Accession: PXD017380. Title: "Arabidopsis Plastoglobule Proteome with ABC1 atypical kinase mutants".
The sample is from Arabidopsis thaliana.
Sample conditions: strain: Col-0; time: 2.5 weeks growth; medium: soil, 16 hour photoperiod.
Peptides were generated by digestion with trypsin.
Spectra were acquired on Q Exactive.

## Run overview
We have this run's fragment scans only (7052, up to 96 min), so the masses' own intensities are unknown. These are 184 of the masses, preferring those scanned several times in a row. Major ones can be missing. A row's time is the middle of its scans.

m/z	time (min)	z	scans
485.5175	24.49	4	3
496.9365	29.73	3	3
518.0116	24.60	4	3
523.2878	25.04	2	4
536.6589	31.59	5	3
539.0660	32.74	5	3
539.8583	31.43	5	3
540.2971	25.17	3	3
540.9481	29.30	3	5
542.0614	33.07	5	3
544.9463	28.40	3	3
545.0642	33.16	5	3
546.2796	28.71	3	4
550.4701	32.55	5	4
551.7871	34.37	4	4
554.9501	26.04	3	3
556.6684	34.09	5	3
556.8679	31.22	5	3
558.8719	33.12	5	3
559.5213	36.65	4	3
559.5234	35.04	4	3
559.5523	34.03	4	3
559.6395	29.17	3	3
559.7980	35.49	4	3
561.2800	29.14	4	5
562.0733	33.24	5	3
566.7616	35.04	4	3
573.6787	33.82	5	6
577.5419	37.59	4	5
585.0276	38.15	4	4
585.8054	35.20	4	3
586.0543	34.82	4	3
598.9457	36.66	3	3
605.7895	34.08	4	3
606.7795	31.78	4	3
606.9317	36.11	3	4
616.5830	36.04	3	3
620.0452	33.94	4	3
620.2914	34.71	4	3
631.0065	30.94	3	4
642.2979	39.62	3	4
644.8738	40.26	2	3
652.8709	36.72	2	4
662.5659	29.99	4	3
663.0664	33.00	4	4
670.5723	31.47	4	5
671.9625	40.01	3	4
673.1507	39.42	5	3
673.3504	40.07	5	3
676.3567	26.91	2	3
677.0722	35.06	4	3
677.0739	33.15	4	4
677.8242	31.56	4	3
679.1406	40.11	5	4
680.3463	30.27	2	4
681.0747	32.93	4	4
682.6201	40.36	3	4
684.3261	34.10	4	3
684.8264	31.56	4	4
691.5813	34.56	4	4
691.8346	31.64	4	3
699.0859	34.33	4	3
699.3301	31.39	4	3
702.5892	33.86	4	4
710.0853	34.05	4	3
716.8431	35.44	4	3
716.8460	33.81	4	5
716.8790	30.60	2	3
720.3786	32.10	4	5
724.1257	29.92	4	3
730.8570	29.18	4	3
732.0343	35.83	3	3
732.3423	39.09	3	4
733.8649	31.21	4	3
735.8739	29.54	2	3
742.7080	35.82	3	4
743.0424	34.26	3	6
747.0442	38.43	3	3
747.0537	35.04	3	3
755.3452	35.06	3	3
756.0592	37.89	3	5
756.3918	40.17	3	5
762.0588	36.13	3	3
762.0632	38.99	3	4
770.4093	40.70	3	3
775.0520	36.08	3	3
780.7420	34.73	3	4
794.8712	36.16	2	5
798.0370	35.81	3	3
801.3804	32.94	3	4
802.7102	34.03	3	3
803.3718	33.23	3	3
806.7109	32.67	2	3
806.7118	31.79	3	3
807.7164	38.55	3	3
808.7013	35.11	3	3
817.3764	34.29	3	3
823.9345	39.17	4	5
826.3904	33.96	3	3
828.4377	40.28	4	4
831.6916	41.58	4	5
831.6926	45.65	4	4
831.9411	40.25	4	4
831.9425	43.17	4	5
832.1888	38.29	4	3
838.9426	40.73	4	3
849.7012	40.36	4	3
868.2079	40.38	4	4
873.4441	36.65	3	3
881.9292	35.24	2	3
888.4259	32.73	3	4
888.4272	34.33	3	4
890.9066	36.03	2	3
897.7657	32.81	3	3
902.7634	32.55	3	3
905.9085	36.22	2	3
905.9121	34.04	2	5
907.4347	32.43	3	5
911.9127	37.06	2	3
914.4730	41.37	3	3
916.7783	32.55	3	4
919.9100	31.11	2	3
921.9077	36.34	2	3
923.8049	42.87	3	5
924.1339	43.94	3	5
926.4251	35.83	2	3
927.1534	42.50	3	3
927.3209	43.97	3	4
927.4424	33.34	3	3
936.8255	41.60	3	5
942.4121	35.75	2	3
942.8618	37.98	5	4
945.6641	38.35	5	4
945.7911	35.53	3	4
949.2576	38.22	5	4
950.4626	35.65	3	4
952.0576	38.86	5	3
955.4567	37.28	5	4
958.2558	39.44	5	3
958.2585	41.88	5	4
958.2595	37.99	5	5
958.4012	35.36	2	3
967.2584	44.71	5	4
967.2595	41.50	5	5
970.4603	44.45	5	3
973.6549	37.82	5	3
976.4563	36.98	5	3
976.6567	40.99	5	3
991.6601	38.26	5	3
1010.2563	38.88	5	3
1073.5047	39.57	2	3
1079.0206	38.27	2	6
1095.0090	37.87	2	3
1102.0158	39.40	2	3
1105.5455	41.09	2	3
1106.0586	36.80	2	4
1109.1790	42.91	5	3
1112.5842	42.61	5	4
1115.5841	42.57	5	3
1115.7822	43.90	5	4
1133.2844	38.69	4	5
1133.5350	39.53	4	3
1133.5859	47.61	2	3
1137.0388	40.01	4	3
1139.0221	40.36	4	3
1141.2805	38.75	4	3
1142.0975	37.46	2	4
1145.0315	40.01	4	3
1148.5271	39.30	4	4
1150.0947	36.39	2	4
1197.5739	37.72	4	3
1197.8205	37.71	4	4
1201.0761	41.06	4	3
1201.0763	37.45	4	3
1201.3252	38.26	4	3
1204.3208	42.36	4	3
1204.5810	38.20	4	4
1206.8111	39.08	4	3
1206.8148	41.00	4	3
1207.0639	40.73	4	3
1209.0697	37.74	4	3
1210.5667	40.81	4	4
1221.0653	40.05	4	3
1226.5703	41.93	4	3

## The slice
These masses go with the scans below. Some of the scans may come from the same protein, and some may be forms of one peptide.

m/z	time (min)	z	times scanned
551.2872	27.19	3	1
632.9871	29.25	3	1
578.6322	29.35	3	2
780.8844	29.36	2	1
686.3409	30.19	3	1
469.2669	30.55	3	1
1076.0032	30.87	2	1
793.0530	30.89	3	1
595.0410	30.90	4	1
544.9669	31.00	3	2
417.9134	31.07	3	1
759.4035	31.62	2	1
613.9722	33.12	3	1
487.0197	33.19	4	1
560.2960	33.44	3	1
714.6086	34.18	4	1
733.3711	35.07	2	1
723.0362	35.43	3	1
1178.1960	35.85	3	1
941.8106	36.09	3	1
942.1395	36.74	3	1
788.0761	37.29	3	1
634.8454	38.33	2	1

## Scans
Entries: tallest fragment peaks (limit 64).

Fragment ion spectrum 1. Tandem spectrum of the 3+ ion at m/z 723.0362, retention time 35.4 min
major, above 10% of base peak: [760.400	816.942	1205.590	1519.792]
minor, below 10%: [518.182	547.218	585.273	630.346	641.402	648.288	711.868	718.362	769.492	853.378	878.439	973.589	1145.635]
What it could be: no confident match

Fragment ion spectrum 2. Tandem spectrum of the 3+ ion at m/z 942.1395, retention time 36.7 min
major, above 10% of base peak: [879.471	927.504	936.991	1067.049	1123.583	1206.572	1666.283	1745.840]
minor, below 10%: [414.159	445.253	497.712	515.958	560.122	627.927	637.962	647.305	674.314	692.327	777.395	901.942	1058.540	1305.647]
What it could be:
#1 TNTDFLPYN(+0.98)GDGFKVQVPAKWNPSK, 60%
Protein: Oxygen-evolving enhancer protein 2-1, chloroplastic (PSBP1, Q42029), if the peptide is right
Assigned peaks: {"b4-H2O+": 414.159, "b6-H2O+": 674.314, "b6+": 692.327, "y16++": 879.471, "y8+": 927.504, "y17++": 936.991, "y19-NH3++": 1058.540, "y19++": 1067.049, "y20++": 1123.583}

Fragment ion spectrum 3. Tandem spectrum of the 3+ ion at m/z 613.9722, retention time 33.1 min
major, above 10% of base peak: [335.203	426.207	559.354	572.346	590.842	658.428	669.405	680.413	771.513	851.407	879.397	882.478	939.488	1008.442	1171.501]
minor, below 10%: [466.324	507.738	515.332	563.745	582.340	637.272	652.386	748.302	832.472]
What it could be:
#1 WNPSKEIEYPGQVLR plus an aluminium ion in place of three protons (+23.958 Da), site not determined, 40%
Protein: Oxygen-evolving enhancer protein 2-1, chloroplastic (PSBP1, Q42029), if the peptide is right
Assigned peaks: {"y6++": 335.203, "y4+": 515.332, "y5+": 572.346, "y6-NH3+": 652.386, "y6+": 669.405, "b6-H2O+": 748.302, "y7+": 832.472, "a7+": 851.407, "b7+": 879.397, "b8+": 1008.442, "b9+": 1171.501}

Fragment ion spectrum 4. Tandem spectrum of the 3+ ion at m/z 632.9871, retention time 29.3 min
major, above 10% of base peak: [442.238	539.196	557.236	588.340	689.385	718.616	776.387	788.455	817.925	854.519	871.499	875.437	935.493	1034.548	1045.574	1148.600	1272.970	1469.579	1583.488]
What it could be:
#1 FDATSNLNVM(+15.99)VTPTDKK, 99%
Protein: Oxygen-evolving enhancer protein 2-1, chloroplastic (PSBP1, Q42029)
Assigned peaks: {"y5+": 588.340, "y6+": 689.385, "y7+": 788.455, "y15++": 817.925, "y16++": 875.437, "y8+": 935.493, "y9+": 1034.548, "y10+": 1148.600}

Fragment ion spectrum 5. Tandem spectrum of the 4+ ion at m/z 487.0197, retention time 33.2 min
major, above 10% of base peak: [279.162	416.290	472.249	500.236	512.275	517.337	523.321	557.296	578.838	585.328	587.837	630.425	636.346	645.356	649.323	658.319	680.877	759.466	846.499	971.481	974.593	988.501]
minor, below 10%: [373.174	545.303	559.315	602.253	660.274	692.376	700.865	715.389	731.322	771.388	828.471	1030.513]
What it could be:
#1 LKEDVADEAKSEITGVIK, 99%
Protein: Stress-response A/B barrel domain-containing protein UP3 (UP3, Q9SIP1)
Assigned peaks: {"internal KED": 373.174, "y4+": 416.290, "y5+": 517.337, "y10++": 523.321, "y11-H2O++": 578.838, "b5+": 585.328, "y11++": 587.837, "y6+": 630.425, "y12-H2O++": 636.346, "y12++": 645.356, "b12-H2O++": 649.323, "b12++": 658.319, "y13++": 680.877, "y7+": 759.466, "b7+": 771.388, "y8+": 846.499, "b9+": 971.481, "y9+": 974.593}

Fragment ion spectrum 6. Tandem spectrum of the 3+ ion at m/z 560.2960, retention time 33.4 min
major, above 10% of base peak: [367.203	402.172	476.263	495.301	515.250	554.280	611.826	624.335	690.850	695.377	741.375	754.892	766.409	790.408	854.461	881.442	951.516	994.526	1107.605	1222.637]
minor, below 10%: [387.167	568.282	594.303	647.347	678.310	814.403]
What it could be:
#1 VAGASADILDAAEKYGK, 99%
Protein: Nodulin-related protein 2 (At1g13930, Q9XI93)
Assigned peaks: {"y3+": 367.203, "y4+": 495.301, "prec-H2O+++": 554.280, "y11++": 611.826, "y5+": 624.335, "y12++": 647.347, "y13++": 690.850, "y6+": 695.377, "y15++": 754.892, "y7+": 766.409, "y16++": 790.408, "y8+": 881.442, "y9+": 994.526, "y10+": 1107.605, "y11+": 1222.637}

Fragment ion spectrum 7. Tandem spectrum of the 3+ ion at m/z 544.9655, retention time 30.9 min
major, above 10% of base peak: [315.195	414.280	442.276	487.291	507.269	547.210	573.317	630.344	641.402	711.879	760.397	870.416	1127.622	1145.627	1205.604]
What it could be:
#1 LPYNGDGFKVQVPAK, 90%
Protein: Oxygen-evolving enhancer protein 2-1, chloroplastic (PSBP1, Q42029)
Assigned peaks: {"y9++": 487.291, "y14+++": 507.269, "internal PYNGD": 547.210, "y11++": 573.317, "y12++": 630.344, "y6+": 641.402, "y13++": 711.879, "y14++": 760.397, "y11-H2O+": 1127.622, "y11+": 1145.627}

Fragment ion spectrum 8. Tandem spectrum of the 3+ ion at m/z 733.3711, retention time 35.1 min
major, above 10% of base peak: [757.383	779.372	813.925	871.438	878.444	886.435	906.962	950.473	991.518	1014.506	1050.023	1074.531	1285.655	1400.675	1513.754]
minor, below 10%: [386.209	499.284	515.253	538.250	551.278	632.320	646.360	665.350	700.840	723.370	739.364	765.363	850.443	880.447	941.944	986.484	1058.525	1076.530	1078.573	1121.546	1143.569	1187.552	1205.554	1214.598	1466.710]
Compared with scan 6, the neutral mass is about 519.23 Da heavier. Shifted by that mass: that scan's y3+ to 886.435 (y7+ here), y5+ to 1143.569 (y9+ here), y6+ to 1214.598 (y10+ here), y7+ to 1285.655 (y11+ here), y8+ to 1400.675 (y12+ here).
What it could be:
#1 VAGASADILDAAEKYGKFDEK, 99%
Protein: Nodulin-related protein 2 (At1g13930, Q9XI93)
Assigned peaks: {"b5+": 386.209, "y4+": 538.250, "y12++": 700.840, "y6+": 723.370, "y13++": 757.383, "y14++": 813.925, "y15++": 871.438, "y7+": 886.435, "y16++": 906.962, "y17++": 950.473, "y20++": 1050.023, "y9+": 1143.569, "y10+": 1214.598, "y11+": 1285.655, "y12+": 1400.675, "y13+": 1513.754}

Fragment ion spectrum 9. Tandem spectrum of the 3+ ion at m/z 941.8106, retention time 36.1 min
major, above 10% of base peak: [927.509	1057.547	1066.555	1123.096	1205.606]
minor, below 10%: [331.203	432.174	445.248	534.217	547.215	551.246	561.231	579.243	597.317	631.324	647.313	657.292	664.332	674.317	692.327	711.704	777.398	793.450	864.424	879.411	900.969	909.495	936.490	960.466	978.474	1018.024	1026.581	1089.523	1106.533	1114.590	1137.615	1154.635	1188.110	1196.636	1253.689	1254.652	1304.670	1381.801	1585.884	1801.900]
What it could be:
#1 TNTDFLPYNGDGFKVQVPAKWNPSK, 99%
Protein: Oxygen-evolving enhancer protein 2-1, chloroplastic (PSBP1, Q42029)
Assigned peaks: {"b4+": 432.174, "internal PYNGD": 547.215, "a5+": 551.246, "b5-H2O+": 561.231, "b5+": 579.243, "internal PAKWN": 597.317, "y5+": 631.324, "a6+": 664.332, "b6-H2O+": 674.317, "b6+": 692.327, "y14++": 793.450, "y8-H2O+": 909.495, "y8+": 927.509, "y17++": 936.490, "y18++": 1018.024, "y9+": 1026.581, "y19-H2O++": 1057.547, "y19++": 1066.555, "y20-NH3++": 1114.590, "y20++": 1123.096, "y10-NH3+": 1137.615, "y10+": 1154.635, "y21-NH3++": 1188.110, "y21++": 1196.636, "y23++": 1304.670, "y12+": 1381.801, "y14+": 1585.884}

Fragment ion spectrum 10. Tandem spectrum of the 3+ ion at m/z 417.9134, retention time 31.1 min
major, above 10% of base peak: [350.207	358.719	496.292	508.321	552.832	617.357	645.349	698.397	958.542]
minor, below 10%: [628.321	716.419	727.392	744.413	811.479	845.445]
What it could be:
#1 FLRGNGVTLFK, 99%
Protein: ATP-dependent Clp protease ATP-binding subunit CLPT1, chloroplastic (CLPT1, Q93WL3)
Assigned peaks: {"y9++": 496.292, "y4+": 508.321, "y10++": 552.832, "a6+": 617.357, "b6-NH3+": 628.321, "b6+": 645.349, "a7+": 716.419, "b7-NH3+": 727.392, "b7+": 744.413, "b9+": 958.542}

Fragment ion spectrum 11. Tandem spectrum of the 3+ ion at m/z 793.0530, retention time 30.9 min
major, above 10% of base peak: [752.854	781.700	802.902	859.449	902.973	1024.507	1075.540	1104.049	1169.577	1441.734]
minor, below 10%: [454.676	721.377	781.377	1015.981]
What it could be:
#1 GNGTGGESIYGSKFEDENFKLK, 90%
Protein: Peptidyl-prolyl cis-trans isomerase CYP19-3 (CYP19-3, Q38867)
Assigned peaks: {"y12++": 721.377, "y13++": 802.902, "y14++": 859.449, "y15++": 902.973, "y18-NH3++": 1015.981, "y18++": 1024.507, "y9+": 1169.577, "y12+": 1441.734}

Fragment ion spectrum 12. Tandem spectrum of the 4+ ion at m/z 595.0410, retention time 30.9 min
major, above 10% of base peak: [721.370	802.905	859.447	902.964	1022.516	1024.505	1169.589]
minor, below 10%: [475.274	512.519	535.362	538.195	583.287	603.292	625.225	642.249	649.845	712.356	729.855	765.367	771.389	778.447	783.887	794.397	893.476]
The same neutral mass as scan 11, at another charge and at about the same time. Recurring here: that scan's y9+, y12++, y13++, y14++, y15++ and y18++.
What it could be:
#1 GNGTGGESIYGSKFEDENFKLK, 90%
Protein: Peptidyl-prolyl cis-trans isomerase CYP19-3 (CYP19-3, Q38867)
Assigned peaks: {"y4+": 535.362, "b8-H2O+": 642.249, "y12++": 721.370, "y6+": 778.447, "y13-NH3++": 794.397, "y13++": 802.905, "y14++": 859.447, "y7+": 893.476, "y15++": 902.964, "y8+": 1022.516, "y18++": 1024.505, "y9+": 1169.589}

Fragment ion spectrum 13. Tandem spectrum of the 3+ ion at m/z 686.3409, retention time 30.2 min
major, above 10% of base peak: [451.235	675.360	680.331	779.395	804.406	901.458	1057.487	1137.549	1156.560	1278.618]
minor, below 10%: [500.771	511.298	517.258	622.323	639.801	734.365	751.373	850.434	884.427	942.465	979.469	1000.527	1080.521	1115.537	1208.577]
What it could be:
#1 KTSAEYVYDVPEGWKER, 99%
Protein: Thylakoid lumenal 19 kDa protein, chloroplastic (At3g63540, P82658)
Assigned peaks: {"y7++": 451.235, "y8++": 500.771, "b5+": 517.258, "y5+": 675.360, "b6+": 680.331, "b7+": 779.395, "y6+": 804.406, "y7-NH3+": 884.427, "y7+": 901.458, "b8+": 942.465, "y8+": 1000.527, "b9+": 1057.487, "y9+": 1115.537, "b10+": 1156.560, "y10+": 1278.618}

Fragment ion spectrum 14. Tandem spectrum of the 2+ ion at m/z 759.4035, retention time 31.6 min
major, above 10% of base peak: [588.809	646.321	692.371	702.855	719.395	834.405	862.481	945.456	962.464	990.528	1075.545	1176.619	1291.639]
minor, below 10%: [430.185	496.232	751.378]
What it could be:
#1 LIDTLQDWKTER, 99%
Protein: Haloacid dehalogenase-like hydrolase domain-containing protein At4g39970 (At4g39970, Q680K2)
Assigned peaks: {"y9++": 588.809, "y10++": 646.321, "y11++": 702.855, "y5+": 719.395, "y6+": 834.405, "y7-NH3+": 945.456, "y7+": 962.464, "y8+": 1075.545, "y9+": 1176.619, "y10+": 1291.639}

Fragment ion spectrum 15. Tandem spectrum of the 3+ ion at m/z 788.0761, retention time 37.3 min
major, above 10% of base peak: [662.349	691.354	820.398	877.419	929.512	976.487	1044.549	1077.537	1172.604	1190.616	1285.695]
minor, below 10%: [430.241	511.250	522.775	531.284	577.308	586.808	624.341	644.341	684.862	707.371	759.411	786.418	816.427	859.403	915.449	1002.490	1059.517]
What it could be:
#1 GLSEKFPGIDQITVGENFSPAR, 99%
Protein: Stress-response A/B barrel domain-containing protein UP3 (UP3, Q9SIP1)
Assigned peaks: {"y4+": 430.241, "internal PGIDQ": 511.250, "b10++": 522.775, "y5+": 577.308, "b11++": 586.808, "internal PGIDQI": 624.341, "b6-H2O+": 644.341, "b6+": 662.349, "b13-H2O++": 684.862, "y6+": 691.354, "b7+": 759.411, "b8+": 816.427, "y7+": 820.398, "y8-H2O+": 859.403, "y8+": 877.419, "y17-H2O++": 915.449, "b9+": 929.512, "y9+": 976.487, "b10+": 1044.549, "y10-H2O+": 1059.517, "y10+": 1077.537, "b11+": 1172.604, "y11+": 1190.616, "b12+": 1285.695}

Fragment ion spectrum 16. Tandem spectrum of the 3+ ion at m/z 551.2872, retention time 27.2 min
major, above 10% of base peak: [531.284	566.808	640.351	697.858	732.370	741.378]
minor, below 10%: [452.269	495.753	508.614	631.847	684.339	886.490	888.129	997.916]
What it could be:
#1 AVSDFAASPSTSISRR, 90%
Protein: Uncharacterized protein At3g52155, chloroplastic (At3g52155, Q94BY1)
Assigned peaks: {"y10++": 531.284, "y11++": 566.808, "y12++": 640.351, "y13++": 697.858, "y14-H2O++": 732.370, "y14++": 741.378, "y8-NH3+": 886.490}

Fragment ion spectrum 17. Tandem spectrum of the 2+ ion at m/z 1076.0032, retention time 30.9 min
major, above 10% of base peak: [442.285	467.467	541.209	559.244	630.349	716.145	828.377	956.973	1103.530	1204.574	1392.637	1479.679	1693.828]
What it could be: no peptide assigned

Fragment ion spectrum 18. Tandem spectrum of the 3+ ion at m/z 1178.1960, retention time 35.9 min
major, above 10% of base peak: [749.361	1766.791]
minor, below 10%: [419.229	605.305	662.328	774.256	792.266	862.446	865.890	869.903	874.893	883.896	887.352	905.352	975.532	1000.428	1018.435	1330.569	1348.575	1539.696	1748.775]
What it could be: none found

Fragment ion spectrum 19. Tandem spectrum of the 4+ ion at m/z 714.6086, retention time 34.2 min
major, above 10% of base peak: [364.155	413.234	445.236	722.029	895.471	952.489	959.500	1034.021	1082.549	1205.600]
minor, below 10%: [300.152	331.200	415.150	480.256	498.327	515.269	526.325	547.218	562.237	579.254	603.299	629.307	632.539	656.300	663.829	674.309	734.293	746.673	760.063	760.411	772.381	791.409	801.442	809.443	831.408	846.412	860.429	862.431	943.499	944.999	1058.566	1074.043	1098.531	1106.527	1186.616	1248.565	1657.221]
Relative to scan 9, the neutral mass is about 32.00 Da heavier. Shifted by that mass, divided by the ion's charge: scan 9's y8+ to 959.500, y9+ to 1058.566, y10+ to 1186.616, y14++ to 809.443, y17++ to 952.489.
What it could be:
#1 TNTDFLPYNGDGFKVQVPAKW(+31.99)NPSK, 85%
Protein: Oxygen-evolving enhancer protein 2-1, chloroplastic (PSBP1, Q42029)
Assigned peaks: {"y3+": 331.200, "b4-NH3+": 415.150, "y4+": 445.236, "y8++": 480.256, "internal PYNGD": 547.218, "internal PAKW(+31.99)N": 629.307, "b6-H2O+": 674.309, "y19+++": 722.029, "y6+": 791.409, "y14++": 809.443, "y7+": 862.431, "y16++": 895.471, "y17-H2O++": 943.499, "y17++": 952.489, "y8+": 959.500, "y18++": 1034.021, "y9+": 1058.566, "y19-NH3++": 1074.043, "y19++": 1082.549, "y10+": 1186.616}

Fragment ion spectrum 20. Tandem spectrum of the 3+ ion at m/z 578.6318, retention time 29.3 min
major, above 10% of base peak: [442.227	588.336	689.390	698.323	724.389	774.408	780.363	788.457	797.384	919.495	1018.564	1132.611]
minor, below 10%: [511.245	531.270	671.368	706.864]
Against scan 4, the neutral mass is about 163.07 Da lighter. Shared peaks include scan 4's y5+, y6+ and y7+.
What it could be:
#1 DATSNLNVMVTPTDKK, 90%
Protein: Oxygen-evolving enhancer protein 2-1, chloroplastic (PSBP1, Q42029)
Assigned peaks: {"y5+": 588.336, "y6-H2O+": 671.368, "y6+": 689.390, "b7-H2O+": 698.323, "y14++": 774.408, "y7+": 788.457, "b8-H2O+": 797.384, "y8+": 919.495, "y9+": 1018.564, "y10+": 1132.611}

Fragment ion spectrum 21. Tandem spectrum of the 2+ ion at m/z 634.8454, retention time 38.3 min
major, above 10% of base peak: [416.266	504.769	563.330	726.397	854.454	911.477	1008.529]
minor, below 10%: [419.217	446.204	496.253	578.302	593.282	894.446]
What it could be:
#1 IFPGQYFLAGR, 99%
Protein: Peptidyl-prolyl cis-trans isomerase CYP28, chloroplastic (CYP28, O65220)
Assigned peaks: {"y4+": 416.266, "y7-NH3++": 419.217, "internal PGQY": 446.204, "y9-NH3++": 496.253, "y9++": 504.769, "y5+": 563.330, "y10++": 578.302, "y6+": 726.397, "y7+": 854.454, "y8-NH3+": 894.446, "y8+": 911.477, "y9+": 1008.529}

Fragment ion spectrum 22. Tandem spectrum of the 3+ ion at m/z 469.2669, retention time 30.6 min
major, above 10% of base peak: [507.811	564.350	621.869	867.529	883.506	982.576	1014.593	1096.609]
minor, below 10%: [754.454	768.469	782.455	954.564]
What it could be:
#1 YDLNGRLLTVNK, 90%
Protein: 31 kDa ribonucleoprotein, chloroplastic (CP31A, Q04836)
Assigned peaks: {"y9++": 507.811, "y10++": 564.350, "y11++": 621.869, "y9+": 1014.593}

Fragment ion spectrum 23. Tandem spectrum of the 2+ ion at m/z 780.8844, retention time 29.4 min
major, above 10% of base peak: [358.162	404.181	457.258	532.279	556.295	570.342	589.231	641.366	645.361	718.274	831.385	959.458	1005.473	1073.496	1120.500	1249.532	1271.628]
What it could be:
#1 VVIEDC(+57.02)GE(+14.02)LKNPSS, 85%
Protein: Peptidyl-prolyl cis-trans isomerase CYP19-3 (CYP19-3, Q38867)
Assigned peaks: {"internal IED": 358.162, "y4+": 404.181, "y5+": 532.279, "b5+": 556.295, "y6+": 645.361, "y9+": 1005.473, "y10+": 1120.500, "y11+": 1249.532, "b11+": 1271.628}

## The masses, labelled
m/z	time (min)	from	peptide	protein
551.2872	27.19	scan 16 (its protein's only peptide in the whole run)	AVSDFAASPSTSISRR	At3g52155 (rests on one peptide)
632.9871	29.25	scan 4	FDATSNLNVM(+15.99)VTPTDKK	PSBP1
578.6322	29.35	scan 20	DATSNLNVMVTPTDKK	PSBP1
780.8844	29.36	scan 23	VVIEDC(+57.02)GE(+14.02)LKNPSS	CYP19-3
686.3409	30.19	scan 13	KTSAEYVYDVPEGWKER	At3g63540
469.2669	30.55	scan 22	YDLNGRLLTVNK	CP31A
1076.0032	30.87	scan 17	unlabelled	-
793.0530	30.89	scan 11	GNGTGGESIYGSKFEDENFKLK	CYP19-3
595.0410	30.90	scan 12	GNGTGGESIYGSKFEDENFKLK	CYP19-3
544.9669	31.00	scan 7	LPYNGDGFKVQVPAK	PSBP1
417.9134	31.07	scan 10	FLRGNGVTLFK	CLPT1
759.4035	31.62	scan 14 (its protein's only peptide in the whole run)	LIDTLQDWKTER	At4g39970 (rests on one peptide)
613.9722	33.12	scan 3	WNPSKEIEYPGQVLR and an aluminium ion in place of three protons (+23.958 Da), position not fixed by the fragments (only a guess)	PSBP1, if the peptide is right
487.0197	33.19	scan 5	LKEDVADEAKSEITGVIK	UP3
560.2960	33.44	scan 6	VAGASADILDAAEKYGK	At1g13930
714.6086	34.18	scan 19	TNTDFLPYNGDGFKVQVPAKW(+31.99)NPSK	PSBP1
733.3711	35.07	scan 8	VAGASADILDAAEKYGKFDEK	At1g13930
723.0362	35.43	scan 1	unlabelled	-
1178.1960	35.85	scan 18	unlabelled	-
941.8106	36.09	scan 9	TNTDFLPYNGDGFKVQVPAKWNPSK	PSBP1
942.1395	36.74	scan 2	TNTDFLPYN(+0.98)GDGFKVQVPAKWNPSK (uncertain)	PSBP1, if the peptide is right
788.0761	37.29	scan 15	GLSEKFPGIDQITVGENFSPAR	UP3
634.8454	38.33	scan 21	IFPGQYFLAGR	CYP28

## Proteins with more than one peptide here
- Scans 4, 7, 9, 19 and 20: 4 peptides of Oxygen-evolving enhancer protein 2-1, chloroplastic (PSBP1, Q42029). These scans cover residues 91-115 and 130-146 of its 263 residues. Scans 2 and 3 may belong here too.
- Scans 5 and 15: 2 peptides of Stress-response A/B barrel domain-containing protein UP3 (UP3, Q9SIP1). These scans cover residues 166-205 of its 263 residues.
- Scans 6 and 8: 2 peptides of Nodulin-related protein 2 (At1g13930, Q9XI93). These scans cover residues 67-87 of its 155 residues.
- Scans 11, 12 and 23: 2 peptides of Peptidyl-prolyl cis-trans isomerase CYP19-3 (CYP19-3, Q38867). These scans cover residues 77-98 and 163-176 of its 176 residues.